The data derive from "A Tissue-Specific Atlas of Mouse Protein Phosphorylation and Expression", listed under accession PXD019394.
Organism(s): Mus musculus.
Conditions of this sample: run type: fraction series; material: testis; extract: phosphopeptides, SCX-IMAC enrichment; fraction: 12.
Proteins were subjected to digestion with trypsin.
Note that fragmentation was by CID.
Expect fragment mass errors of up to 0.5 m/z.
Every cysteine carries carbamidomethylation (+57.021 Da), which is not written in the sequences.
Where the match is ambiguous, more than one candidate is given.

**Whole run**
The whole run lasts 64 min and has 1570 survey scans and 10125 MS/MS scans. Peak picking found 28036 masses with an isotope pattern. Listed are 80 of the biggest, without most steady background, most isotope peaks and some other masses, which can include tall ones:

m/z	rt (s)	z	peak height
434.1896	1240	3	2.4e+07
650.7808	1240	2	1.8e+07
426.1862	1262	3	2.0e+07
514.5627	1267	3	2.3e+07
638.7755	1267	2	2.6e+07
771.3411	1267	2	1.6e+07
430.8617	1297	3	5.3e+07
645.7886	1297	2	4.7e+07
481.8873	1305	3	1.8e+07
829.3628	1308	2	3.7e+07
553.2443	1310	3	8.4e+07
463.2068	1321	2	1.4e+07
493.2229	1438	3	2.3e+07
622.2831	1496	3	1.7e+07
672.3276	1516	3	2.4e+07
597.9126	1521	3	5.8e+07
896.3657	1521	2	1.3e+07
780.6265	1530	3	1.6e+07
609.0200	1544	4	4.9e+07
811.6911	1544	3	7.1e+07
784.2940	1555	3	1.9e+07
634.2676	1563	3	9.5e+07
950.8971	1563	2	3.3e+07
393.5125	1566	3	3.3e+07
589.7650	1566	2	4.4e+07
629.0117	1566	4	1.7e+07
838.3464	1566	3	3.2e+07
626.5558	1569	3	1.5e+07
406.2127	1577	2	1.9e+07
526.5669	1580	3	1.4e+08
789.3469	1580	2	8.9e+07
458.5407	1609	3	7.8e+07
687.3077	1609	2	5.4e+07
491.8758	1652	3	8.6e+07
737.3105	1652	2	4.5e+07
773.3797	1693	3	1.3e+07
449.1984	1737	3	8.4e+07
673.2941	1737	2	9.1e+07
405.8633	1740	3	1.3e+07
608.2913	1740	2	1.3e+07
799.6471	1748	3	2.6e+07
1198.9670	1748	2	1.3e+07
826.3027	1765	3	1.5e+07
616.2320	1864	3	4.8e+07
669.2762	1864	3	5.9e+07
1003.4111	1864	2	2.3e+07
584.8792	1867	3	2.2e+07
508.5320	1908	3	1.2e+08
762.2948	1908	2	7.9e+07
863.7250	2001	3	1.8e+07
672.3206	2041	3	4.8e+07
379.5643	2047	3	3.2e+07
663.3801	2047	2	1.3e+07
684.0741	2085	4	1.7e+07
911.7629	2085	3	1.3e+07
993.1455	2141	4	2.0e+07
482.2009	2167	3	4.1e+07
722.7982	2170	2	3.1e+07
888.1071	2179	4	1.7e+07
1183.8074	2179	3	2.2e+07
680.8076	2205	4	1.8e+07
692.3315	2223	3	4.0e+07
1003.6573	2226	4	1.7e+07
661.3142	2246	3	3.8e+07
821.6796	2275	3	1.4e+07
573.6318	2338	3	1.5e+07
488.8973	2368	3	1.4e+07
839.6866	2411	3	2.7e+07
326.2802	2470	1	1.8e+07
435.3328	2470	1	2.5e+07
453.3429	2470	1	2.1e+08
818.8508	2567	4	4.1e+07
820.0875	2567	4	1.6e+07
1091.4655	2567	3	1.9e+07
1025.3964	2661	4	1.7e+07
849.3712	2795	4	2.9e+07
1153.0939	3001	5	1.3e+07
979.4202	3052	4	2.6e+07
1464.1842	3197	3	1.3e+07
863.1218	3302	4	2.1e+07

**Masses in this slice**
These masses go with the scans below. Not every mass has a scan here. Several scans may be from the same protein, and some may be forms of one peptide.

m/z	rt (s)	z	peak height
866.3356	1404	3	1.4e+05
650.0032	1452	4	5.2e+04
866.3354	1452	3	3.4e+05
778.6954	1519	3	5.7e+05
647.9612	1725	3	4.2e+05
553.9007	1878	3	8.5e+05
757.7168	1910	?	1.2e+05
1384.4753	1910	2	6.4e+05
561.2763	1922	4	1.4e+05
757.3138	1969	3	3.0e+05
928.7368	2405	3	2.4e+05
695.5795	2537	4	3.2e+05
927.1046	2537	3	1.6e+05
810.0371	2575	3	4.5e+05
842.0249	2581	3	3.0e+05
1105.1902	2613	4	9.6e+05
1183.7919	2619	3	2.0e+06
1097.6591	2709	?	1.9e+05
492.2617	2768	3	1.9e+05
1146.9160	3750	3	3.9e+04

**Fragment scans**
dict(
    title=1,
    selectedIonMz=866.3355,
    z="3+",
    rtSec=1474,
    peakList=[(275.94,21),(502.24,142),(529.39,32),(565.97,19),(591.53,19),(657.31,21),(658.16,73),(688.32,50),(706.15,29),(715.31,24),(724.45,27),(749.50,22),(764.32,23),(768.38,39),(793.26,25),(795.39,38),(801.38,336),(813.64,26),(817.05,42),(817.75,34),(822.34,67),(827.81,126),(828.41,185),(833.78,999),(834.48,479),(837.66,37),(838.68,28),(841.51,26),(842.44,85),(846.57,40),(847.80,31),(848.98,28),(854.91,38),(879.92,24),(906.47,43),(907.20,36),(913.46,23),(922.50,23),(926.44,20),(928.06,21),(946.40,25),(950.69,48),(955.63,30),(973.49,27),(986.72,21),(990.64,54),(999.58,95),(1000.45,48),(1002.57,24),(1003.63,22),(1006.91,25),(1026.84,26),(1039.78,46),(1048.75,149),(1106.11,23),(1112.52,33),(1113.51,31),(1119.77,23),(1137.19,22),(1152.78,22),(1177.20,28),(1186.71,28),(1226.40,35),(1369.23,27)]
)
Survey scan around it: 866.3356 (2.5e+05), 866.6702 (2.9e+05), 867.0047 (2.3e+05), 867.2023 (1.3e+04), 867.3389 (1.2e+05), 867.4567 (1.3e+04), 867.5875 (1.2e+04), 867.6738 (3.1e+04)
Candidate sequences:
#1 SRDAVETNEKS[Phospho]NDS[Phospho]TDGEPEEK (65%)
#2 SRDAVETNEKS[Phospho]NDST[Phospho]DGEPEEK (25%)
The peaks do not settle the modification site.
Annotation (top candidate): y4 502.24, b5 529.39, b12-H3PO4^2 657.31, b6 658.16, y6 688.32, y13-H3PO4^2 749.50, p-H3PO4^3 833.78, b16-H3PO4^2 906.47, y9-H3PO4 973.49, b18-H3PO4^2 999.58, b9 1002.57, b18^2 1048.75

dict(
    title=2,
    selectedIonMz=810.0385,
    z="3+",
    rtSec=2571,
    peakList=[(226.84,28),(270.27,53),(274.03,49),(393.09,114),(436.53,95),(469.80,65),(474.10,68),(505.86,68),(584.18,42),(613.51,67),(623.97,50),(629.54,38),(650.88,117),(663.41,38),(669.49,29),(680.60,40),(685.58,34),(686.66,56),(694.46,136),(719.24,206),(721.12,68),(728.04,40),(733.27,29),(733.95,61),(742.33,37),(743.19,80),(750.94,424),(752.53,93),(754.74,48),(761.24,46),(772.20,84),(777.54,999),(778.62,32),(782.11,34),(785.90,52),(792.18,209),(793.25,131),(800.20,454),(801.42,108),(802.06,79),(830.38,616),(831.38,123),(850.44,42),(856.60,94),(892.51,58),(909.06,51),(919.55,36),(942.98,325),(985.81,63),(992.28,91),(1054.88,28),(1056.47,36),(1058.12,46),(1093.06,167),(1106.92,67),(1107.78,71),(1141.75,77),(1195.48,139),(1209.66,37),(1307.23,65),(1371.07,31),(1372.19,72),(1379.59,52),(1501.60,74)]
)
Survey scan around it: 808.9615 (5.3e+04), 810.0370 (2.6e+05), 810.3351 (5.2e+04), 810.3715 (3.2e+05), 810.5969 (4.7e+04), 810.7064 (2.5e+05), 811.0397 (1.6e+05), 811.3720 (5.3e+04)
Candidate sequences:
#1 SKDDS[Phospho]DKENICLLPEESIQK (95%)
Annotation: b11^2 686.66, b12-H3PO4^2 694.46, b6 728.04, y6 733.27, b12^2 743.19, b13-H3PO4^2 750.94, p-H3PO4^3 777.54, b13^2 800.20, y7 830.38, y7 iso1 831.38, y16-H3PO4^2 942.98, y16^2 992.28, y9 1056.47, y18-H3PO4^2 1058.12, y18^2 1106.92, b19^2 1141.75, b10-NH3 1195.48

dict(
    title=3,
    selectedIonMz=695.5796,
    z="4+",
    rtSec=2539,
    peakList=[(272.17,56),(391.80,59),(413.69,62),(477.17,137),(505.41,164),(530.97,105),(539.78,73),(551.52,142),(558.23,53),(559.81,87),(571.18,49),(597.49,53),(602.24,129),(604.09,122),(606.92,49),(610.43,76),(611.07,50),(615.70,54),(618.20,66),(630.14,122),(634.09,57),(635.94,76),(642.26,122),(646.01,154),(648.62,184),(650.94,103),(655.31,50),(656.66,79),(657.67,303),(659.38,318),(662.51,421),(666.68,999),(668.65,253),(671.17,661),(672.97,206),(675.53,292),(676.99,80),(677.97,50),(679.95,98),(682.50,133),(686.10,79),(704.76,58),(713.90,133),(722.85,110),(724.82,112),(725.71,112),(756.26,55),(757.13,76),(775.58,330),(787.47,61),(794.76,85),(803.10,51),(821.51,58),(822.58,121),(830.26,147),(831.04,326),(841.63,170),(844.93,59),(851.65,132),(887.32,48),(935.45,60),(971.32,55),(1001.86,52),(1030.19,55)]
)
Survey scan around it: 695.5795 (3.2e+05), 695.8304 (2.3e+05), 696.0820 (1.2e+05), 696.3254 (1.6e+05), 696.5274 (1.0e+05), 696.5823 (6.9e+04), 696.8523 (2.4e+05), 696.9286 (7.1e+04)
Candidate sequences:
#1 SGISHSVTSDMQTIEQES[Phospho]PTLAKPR (95%)
Annotation: y2 272.17, y7^2 391.80, y9^2 539.78, y10^2 or y15^3 604.09, b12^2 615.70, y16^3 642.26, b13^2 666.68, p-H3PO4^4 671.17, b14-H2O^2 713.90, b14^2 722.85, y12^2 724.82, y13^2 775.58, b15^2 787.47, y22^3 841.63, b16^2 or y8-H3PO4 851.65, b10 971.32

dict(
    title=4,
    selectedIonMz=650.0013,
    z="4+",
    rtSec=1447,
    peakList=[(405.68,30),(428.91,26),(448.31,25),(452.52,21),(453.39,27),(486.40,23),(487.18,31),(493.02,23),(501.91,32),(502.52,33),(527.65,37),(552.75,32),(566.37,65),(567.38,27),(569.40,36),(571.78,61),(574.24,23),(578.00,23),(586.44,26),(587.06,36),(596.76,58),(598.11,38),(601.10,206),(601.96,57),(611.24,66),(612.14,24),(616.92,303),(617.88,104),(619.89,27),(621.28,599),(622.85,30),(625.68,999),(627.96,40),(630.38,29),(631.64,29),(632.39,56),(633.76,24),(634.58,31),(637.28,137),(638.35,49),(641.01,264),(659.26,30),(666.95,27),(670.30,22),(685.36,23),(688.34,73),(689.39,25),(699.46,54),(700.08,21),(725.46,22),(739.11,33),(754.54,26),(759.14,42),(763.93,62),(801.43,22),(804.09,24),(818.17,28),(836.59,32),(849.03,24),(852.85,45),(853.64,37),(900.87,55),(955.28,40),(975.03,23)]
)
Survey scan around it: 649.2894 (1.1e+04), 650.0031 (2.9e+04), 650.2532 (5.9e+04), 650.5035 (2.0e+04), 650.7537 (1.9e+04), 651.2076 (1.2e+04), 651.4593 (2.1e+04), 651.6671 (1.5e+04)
Candidate sequences:
#1 SRDAVETNEKS[Phospho]NDS[Phospho]TDGEPEEK (35%)
#2 S[Phospho]RDAVETNEKSNDS[Phospho]TDGEPEEK (15%)
#3 S[Phospho]RDAVETNEKS[Phospho]NDSTDGEPEEK (10%)
#4 SRDAVETNEKS[Phospho]NDST[Phospho]DGEPEEK (10%)
#5 none of these (30%)
The peaks do not settle the modification site.
Annotation (top candidate): p-H3PO4^4 625.68, b16^3 637.28, y6 688.34, y6 iso1 689.39, b15-H3PO4^2 849.03

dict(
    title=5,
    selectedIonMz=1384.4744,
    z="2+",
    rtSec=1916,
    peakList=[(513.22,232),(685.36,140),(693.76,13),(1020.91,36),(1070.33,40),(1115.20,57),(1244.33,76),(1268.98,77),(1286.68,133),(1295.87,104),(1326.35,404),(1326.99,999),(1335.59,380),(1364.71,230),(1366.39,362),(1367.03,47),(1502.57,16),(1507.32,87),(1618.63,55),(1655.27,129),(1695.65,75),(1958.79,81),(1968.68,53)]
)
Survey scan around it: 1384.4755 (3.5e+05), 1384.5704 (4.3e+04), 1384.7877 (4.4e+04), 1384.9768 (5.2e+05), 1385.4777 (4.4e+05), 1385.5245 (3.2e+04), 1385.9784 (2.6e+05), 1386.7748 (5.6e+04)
Candidate sequences:
#1 EHYS[Phospho]DS[Phospho]EEEEEEGEEDGDVAPAR (55%)
#2 EHY[Phospho]SDS[Phospho]EEEEEEGEEDGDVAPAR (20%)
#3 EHY[Phospho]S[Phospho]DSEEEEEEGEEDGDVAPAR (15%)
The peaks do not settle the modification site.
Annotation (top candidate): y5 513.22, y7 685.36, y11 1115.20, y12 1244.33, p-H3PO4^2 1335.59, y14 1502.57, b11-NH3 1507.32, y18-H3PO4 1958.79, b15 1968.68

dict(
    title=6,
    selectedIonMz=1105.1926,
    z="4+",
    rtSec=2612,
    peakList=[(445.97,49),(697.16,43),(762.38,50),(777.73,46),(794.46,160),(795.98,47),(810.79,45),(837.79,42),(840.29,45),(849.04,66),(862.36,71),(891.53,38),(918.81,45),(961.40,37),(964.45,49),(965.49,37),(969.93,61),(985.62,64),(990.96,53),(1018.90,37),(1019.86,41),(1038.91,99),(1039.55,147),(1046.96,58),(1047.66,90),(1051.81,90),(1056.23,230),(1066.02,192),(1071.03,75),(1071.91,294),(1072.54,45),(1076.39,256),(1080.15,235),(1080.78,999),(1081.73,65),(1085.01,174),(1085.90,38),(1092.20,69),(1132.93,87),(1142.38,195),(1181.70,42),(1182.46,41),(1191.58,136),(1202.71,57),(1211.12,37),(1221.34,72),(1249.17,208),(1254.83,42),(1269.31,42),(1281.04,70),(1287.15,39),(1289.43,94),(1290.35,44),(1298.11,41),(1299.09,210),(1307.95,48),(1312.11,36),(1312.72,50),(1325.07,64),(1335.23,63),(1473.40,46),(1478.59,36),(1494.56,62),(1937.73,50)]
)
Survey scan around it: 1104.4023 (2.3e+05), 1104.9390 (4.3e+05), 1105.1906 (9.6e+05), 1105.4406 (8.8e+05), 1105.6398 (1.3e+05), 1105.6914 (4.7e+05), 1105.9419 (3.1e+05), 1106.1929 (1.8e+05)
Candidate sequences:
#1 S[Phospho]QLDDHPESDEENFVDVGDDS[Phospho]DDEKFTDADKGTATDAVK as its M+1 isotope (45%)
#2 SQLDDHPES[Phospho]DEENFVDVGDDS[Phospho]DDEKFTDADKGTATDAVK as its M+1 isotope (35%)
#3 none of these (20%)
The peaks do not settle the modification site.
Annotation (top candidate): y9^2 445.97, y8 762.38, y22^3 794.46, y16^2 849.04, b14^2 862.36, b17-H3PO4^2 969.93, b17^2 1018.90, y19^2 or b18^2 1047.66, b19-H3PO4^2 or y20-H3PO4^2 1056.23, y29-H2O^3 1066.02, y29^3 1071.91, y11 or b27^3 1076.39, p-H3PO4^4 1080.78, y22-H3PO4^2 1142.38, y12 1191.58, y24-H3PO4^2 1249.17, y24^2 1298.11, b23-H3PO4^2 1312.11, b13-H3PO4 1478.59, b16 1937.73

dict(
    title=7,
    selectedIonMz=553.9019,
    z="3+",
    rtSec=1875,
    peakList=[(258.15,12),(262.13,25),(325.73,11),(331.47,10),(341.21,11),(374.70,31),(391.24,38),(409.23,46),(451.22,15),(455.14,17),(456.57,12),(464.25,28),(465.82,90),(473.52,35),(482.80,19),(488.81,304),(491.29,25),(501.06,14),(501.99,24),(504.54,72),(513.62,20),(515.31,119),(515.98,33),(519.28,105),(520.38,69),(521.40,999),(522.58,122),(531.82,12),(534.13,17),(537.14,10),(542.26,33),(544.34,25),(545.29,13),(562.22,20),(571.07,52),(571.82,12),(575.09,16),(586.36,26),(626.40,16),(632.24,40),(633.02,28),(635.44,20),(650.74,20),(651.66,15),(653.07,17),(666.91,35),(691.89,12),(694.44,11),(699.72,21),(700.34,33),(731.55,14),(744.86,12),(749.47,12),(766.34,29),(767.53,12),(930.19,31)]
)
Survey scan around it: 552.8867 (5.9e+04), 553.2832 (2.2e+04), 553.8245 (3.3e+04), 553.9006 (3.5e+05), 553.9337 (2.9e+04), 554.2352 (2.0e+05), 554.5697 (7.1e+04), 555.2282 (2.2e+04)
Candidate sequences:
#1 RTHS[Phospho]EGS[Phospho]LLQESR (75%)
#2 RT[Phospho]HSEGS[Phospho]LLQESR (20%)
The peaks do not settle the modification site.
Annotation (top candidate): y2 262.13, b6^2 374.70, y3 391.24, b7-H3PO4^2 409.23, b4-H3PO4 464.25, b8-H3PO4^2 465.82, y4 519.28, p-H3PO4^3 521.40, b4 562.22, b10-H3PO4^2 586.36, y5 632.24, b11-H3PO4^2 650.74, b11^2 699.72

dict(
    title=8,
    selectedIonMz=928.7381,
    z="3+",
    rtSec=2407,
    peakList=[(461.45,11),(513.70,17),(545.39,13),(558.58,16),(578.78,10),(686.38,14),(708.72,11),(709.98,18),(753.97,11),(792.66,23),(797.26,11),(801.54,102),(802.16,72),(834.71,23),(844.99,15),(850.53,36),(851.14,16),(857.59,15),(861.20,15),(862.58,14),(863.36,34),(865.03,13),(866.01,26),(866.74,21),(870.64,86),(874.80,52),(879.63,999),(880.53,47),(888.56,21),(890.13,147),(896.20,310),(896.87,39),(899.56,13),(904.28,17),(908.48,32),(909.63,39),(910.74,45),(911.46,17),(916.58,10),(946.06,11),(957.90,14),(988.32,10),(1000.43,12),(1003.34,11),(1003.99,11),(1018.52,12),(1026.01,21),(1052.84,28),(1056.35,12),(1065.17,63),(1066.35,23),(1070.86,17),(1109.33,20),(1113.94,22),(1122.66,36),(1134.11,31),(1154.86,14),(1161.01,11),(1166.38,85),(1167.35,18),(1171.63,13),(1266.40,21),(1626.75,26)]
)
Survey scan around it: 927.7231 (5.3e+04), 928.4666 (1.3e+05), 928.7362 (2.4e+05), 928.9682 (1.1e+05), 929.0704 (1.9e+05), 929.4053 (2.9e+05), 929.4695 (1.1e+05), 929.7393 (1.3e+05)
Candidate sequences:
#1 VSQKDPVTYVS[Phospho]ETDEDDDFVCKK (80%)
#2 VSQKDPVTYVSET[Phospho]DEDDDFVCKK (10%)
#3 VSQKDPVT[Phospho]YVSETDEDDDFVCKK (5%)
The peaks do not settle the modification site.
Annotation (top candidate): y21^3 866.74, b15-H2O^2 870.64, y14-H2O^2 874.80, b15^2 879.63, b16-H3PO4^2 888.56, y22-H2O^3 or y22-NH3^3 890.13, p-H3PO4^3 896.20, y18-H3PO4^2 1065.17, y18^2 1113.94, y19-H3PO4^2 1122.66, b20-H2O^2 1166.38

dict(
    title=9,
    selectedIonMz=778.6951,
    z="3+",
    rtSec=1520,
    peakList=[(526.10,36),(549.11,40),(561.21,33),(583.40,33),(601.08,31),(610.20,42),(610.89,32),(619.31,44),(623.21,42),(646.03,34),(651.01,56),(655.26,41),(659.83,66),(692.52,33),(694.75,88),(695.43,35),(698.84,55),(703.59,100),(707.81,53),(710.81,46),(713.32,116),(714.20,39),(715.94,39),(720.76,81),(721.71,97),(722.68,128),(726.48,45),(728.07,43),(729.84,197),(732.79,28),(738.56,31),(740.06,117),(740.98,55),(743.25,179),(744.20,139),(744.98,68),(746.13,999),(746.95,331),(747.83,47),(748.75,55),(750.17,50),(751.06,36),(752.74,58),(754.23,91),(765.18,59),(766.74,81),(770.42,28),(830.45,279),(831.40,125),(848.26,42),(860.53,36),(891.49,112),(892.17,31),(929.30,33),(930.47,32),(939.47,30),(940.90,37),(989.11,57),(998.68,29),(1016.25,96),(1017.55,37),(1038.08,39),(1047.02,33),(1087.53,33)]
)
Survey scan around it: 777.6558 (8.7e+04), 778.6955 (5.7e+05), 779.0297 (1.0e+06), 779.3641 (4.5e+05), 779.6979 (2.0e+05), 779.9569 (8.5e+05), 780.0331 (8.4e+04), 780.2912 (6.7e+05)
Candidate sequences:
#1 VAASGS[Phospho]PGKSSTHASVSPASEPSR (65%)
#2 VAAS[Phospho]GSPGKSSTHASVSPASEPSR (20%)
#3 none of these (15%)
The peaks do not settle the modification site.
Annotation (top candidate): b14-H3PO4^2 610.89, b15-NH3^2 or b15-H2O^2 694.75, b15^2 or b16-H3PO4^2 703.59, b23^3 720.76, y7 743.25, p-H3PO4^3 746.13, y8 830.45, y18^2 891.49, y9 929.30, b21-H3PO4^2 939.47, y10 1016.25, y11 1087.53

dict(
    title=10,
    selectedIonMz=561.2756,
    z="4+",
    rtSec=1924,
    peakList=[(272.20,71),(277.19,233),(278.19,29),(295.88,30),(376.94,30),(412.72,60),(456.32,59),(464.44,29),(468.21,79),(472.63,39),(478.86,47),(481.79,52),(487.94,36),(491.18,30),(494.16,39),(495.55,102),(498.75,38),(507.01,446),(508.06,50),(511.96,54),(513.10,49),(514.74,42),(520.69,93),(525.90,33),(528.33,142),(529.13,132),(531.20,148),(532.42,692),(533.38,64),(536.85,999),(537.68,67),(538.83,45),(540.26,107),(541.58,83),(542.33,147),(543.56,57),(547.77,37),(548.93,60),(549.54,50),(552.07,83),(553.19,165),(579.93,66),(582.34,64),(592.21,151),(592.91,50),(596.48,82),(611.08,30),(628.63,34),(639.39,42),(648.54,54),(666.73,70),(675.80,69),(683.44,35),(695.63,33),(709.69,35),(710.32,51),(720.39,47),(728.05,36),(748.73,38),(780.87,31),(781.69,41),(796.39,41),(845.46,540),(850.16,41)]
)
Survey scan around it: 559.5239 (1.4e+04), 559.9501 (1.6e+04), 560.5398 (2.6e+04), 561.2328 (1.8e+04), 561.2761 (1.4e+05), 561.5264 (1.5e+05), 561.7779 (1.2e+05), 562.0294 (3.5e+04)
Candidate sequences:
#1 DRPVSQPS[Phospho]LVGSKEEPPPSR (55%)
#2 DRPVS[Phospho]QPSLVGSKEEPPPSR (35%)
#3 DRPVSQPSLVGS[Phospho]KEEPPPSR (10%)
The peaks do not settle the modification site.
Annotation (top candidate): b2 272.20, y5^2 277.19, y4 456.32, b4 468.21, y14^3 520.69, p-H3PO4^4 536.85, y10^2 542.33, y5 553.19, y11^2 or y16^3 592.21, b16^3 596.48, b15-H3PO4^2 796.39, b15^2 845.46

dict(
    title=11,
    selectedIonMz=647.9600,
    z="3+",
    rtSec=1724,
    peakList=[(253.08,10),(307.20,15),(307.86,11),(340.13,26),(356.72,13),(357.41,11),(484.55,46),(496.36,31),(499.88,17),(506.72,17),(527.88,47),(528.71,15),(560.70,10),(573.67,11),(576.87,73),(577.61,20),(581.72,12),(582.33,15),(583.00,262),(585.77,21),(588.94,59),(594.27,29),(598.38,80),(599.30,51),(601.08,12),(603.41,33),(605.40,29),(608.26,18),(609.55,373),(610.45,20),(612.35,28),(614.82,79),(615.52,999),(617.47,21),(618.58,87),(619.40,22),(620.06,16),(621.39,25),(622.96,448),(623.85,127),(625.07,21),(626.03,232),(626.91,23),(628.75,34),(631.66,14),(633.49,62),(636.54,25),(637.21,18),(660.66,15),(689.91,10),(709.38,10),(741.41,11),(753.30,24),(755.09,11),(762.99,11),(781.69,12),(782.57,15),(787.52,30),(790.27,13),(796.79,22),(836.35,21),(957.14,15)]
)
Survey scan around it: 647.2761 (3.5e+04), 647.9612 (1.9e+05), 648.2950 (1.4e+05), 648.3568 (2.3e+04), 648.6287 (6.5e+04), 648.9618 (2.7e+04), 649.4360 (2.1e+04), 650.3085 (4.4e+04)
Candidate sequences:
#1 RNS[Phospho]SS[Phospho]PVSPASVPGQRR (55%)
#2 RNSS[Phospho]S[Phospho]PVSPASVPGQRR (35%)
The peaks do not settle the modification site.
Annotation (top candidate): b3-H3PO4 340.13, y9^2 484.55, b5-H3PO4 594.27, p-H3PO4^3 615.52, y12^2 626.03, y15-H3PO4^2 787.52, y15^2 836.35

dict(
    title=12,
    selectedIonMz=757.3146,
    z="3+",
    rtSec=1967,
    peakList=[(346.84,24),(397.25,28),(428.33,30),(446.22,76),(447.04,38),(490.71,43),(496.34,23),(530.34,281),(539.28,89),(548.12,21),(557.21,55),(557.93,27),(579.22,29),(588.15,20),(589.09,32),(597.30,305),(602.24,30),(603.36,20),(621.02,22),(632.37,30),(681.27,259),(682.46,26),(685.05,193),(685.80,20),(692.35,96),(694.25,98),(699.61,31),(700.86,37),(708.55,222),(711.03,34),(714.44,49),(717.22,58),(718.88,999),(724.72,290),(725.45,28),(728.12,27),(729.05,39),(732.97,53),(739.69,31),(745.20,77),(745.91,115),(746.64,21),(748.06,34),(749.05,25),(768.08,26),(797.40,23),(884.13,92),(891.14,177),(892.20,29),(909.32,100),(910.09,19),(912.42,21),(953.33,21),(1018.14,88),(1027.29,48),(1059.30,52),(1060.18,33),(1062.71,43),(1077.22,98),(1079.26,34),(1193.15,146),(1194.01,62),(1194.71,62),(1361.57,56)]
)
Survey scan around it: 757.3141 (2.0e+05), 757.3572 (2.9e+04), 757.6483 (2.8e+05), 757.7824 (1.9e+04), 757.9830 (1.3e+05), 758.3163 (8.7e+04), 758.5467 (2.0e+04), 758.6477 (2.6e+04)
Candidate sequences:
#1 ERQRS[Phospho]GDPAPPDS[Phospho]PSWEAK (90%)
#2 ERQRS[Phospho]GDPAPPDSPS[Phospho]WEAK (5%)
The peaks do not settle the modification site.
Annotation (top candidate): b9-H2O^2 530.34, b9^2 539.28, y10-H3PO4^2 548.12, y10^2 597.30, y12^2 681.27, b12^2 694.25, y6 717.22, p-H3PO4^3 724.72, b13-H3PO4^2 728.12, y7 884.13, b7-H2O 891.14, b7 909.32, b17-H2O^2 or b17-NH3^2 1018.14, b9-H2O 1059.30, b9-H2O iso1 1060.18, b9 1077.22, y10 1193.15, y10 iso1 1194.01, y12 1361.57

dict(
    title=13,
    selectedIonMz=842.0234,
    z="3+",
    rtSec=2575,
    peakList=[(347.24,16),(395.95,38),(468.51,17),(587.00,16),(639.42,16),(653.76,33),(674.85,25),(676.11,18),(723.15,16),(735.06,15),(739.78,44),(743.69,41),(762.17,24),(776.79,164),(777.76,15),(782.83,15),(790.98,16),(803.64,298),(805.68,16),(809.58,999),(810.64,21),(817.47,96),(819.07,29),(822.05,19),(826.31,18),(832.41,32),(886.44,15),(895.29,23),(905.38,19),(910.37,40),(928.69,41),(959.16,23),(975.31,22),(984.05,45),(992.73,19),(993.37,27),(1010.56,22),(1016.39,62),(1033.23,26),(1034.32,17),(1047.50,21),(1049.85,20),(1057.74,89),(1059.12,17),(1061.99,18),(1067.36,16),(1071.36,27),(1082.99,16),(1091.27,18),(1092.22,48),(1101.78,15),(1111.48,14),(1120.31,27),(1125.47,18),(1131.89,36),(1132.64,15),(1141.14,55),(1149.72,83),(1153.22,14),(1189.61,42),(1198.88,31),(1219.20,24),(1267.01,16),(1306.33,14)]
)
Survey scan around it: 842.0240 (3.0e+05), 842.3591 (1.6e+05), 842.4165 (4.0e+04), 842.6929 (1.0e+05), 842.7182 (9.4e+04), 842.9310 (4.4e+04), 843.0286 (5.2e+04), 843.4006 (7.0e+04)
Candidate sequences:
#1 KDSEEGEES[Phospho]FSSVQDDLSKAEK (50%)
#2 KDS[Phospho]EEGEESFSSVQDDLSKAEK (40%)
The peaks do not settle the modification site.
Annotation (top candidate): y7^2 395.95, y14-H3PO4^2 762.17, p-H3PO4^3 809.58, b15-H3PO4^2 819.07, y18-H3PO4^2 984.05, b9 1071.36, y20-H3PO4^2 1092.22, b10-H3PO4 1120.31, y21-H3PO4^2 1149.72

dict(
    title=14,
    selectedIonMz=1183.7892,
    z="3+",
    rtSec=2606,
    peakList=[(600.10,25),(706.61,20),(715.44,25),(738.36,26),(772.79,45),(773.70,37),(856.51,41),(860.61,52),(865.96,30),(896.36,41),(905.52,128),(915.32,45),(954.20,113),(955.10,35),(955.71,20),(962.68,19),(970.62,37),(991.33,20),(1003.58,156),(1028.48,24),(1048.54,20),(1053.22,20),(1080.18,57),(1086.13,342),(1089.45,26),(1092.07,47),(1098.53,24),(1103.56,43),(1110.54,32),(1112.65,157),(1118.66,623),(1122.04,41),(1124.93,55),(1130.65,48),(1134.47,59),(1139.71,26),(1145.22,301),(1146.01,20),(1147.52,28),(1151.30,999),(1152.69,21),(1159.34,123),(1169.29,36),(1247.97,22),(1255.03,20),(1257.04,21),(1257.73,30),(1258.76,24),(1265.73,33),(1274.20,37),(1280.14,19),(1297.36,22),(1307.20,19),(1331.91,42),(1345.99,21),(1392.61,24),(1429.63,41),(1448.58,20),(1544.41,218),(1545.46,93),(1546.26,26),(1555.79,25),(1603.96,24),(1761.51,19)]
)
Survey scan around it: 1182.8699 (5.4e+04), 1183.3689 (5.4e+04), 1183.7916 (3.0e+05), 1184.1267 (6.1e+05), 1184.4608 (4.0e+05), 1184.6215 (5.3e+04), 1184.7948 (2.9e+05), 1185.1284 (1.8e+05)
Candidate sequences: no confident match

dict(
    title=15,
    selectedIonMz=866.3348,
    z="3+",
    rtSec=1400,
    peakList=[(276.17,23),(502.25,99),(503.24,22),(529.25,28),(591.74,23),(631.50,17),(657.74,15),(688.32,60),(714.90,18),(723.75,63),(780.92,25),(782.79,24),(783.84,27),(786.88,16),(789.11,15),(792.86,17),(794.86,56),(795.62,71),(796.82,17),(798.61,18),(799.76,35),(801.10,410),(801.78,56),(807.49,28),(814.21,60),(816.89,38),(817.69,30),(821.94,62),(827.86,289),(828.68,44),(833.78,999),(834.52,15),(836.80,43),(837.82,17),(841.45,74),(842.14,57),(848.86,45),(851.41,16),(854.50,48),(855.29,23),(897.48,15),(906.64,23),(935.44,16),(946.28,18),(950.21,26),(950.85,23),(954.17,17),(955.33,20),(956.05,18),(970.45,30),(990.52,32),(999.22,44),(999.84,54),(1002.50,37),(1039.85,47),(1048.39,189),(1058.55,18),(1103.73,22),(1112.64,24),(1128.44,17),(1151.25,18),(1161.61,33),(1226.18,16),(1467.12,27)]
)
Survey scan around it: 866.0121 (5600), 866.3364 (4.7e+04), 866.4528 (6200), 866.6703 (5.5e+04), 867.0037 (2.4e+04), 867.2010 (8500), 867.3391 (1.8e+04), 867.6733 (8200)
Candidate sequences:
#1 SRDAVETNEKSNDS[Phospho]T[Phospho]DGEPEEK (40%)
#2 SRDAVETNEKS[Phospho]NDS[Phospho]TDGEPEEK (30%)
#3 SRDAVETNEKS[Phospho]NDST[Phospho]DGEPEEK (20%)
The peaks do not settle the modification site.
Annotation (top candidate): y2 276.17, y4 502.25, y4 iso1 503.24, b5 529.25, y6 688.32, b14^2 807.49, p-H3PO4^3 833.78, b15-H3PO4^2 848.86, b16-H3PO4^2 906.64, b16^2 955.33, y16^2 970.45, b18-H3PO4^2 999.84, b9 1002.50, b18^2 1048.39, b20^2 1161.61

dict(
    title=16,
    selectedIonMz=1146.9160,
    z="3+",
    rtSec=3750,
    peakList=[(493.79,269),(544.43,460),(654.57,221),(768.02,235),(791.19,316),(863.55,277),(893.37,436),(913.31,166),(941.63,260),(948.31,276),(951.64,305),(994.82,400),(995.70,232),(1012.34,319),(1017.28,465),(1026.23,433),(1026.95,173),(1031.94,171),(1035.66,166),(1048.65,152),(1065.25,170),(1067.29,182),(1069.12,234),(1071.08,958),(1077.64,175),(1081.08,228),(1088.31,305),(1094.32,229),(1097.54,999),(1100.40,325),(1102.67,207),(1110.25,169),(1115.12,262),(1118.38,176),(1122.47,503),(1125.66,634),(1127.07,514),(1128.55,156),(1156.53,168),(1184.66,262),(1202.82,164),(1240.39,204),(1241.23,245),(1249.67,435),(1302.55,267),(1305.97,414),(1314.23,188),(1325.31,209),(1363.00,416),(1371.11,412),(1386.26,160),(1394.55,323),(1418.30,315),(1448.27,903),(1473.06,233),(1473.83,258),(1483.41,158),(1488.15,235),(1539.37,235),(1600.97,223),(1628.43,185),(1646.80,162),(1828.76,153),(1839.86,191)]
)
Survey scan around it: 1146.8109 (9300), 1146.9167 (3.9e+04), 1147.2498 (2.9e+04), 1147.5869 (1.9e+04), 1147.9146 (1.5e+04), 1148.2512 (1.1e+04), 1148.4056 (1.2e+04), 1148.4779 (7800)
Candidate sequences:
#1 IDDLEKNIADLMTQAGVEELDPENKIPTAQK (90%)
Annotation: y5 544.43, b8 941.63, y27^3 994.82, b9 1012.34, b28^3 1031.94, y29^3 1071.08, y20^2 or b20^2 1100.40, y10 1125.66, y21^2 1156.53, y11 or b11 1240.39, y23^2 1249.67, y24^2 1305.97, y25^2 1363.00, b26^2 1448.27, b27-NH3^2 or b27-H2O^2 1488.15, b14 1600.97, b30^2 1646.80

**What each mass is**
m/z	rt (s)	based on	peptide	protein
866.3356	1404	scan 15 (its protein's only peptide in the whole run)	SRDAVETNEKSNDS[Phospho]T[Phospho]DGEPEEK (site uncertain)	Btaf1 (rests on one peptide)
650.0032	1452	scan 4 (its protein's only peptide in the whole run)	SRDAVETNEKS[Phospho]NDS[Phospho]TDGEPEEK (only a guess)	Btaf1, if the peptide is right (rests on one peptide)
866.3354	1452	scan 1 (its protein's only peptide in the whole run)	SRDAVETNEKS[Phospho]NDS[Phospho]TDGEPEEK (site uncertain)	Btaf1 (rests on one peptide)
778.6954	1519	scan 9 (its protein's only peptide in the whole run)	VAASGS[Phospho]PGKSSTHASVSPASEPSR (site uncertain)	Zc3hav1 (rests on one peptide)
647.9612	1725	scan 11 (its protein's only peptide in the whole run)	RNS[Phospho]SS[Phospho]PVSPASVPGQRR (site uncertain)	Irf2bpl (rests on one peptide)
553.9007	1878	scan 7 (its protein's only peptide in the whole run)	RTHS[Phospho]EGS[Phospho]LLQESR (site uncertain)	Rgs3 (rests on one peptide)
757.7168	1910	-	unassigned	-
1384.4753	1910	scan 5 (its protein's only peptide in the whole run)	EHYS[Phospho]DS[Phospho]EEEEEEGEEDGDVAPAR (site uncertain)	Lemd3 (rests on one peptide)
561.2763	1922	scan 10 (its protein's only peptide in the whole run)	DRPVSQPS[Phospho]LVGSKEEPPPSR (site uncertain)	Wnk1 (rests on one peptide)
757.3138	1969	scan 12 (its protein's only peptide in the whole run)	ERQRS[Phospho]GDPAPPDS[Phospho]PSWEAK (site uncertain)	Scaf1 (rests on one peptide)
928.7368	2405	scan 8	VSQKDPVTYVS[Phospho]ETDEDDDFVCKK (site uncertain)	Rfc1
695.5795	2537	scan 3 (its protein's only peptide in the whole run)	SGISHSVTSDMQTIEQES[Phospho]PTLAKPR	Arfgap3 (rests on one peptide)
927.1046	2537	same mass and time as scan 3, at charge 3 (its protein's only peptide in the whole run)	SGISHSVTSDMQTIEQES[Phospho]PTLAKPR	Arfgap3 (rests on one peptide)
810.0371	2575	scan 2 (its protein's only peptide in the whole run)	SKDDS[Phospho]DKENICLLPEESIQK	Scaper (rests on one peptide)
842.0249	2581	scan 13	KDSEEGEES[Phospho]FSSVQDDLSKAEK (site uncertain)	Rfc1
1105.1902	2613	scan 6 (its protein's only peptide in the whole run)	S[Phospho]QLDDHPESDEENFVDVGDDS[Phospho]DDEKFTDADKGTATDAVK as its M+1 isotope (only a guess)	Cebpz, if the peptide is right (rests on one peptide)
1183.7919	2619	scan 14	unassigned	-
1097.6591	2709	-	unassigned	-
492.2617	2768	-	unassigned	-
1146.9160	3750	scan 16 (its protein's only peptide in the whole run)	IDDLEKNIADLMTQAGVEELDPENKIPTAQK	Hsbp1 (rests on one peptide)

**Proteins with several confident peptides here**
- Scans 8 and 13: 2 peptides of Replication factor C subunit 1 (Rfc1, P35601). These scans cover residues 97-119 and 242-263 of its 1131 residues.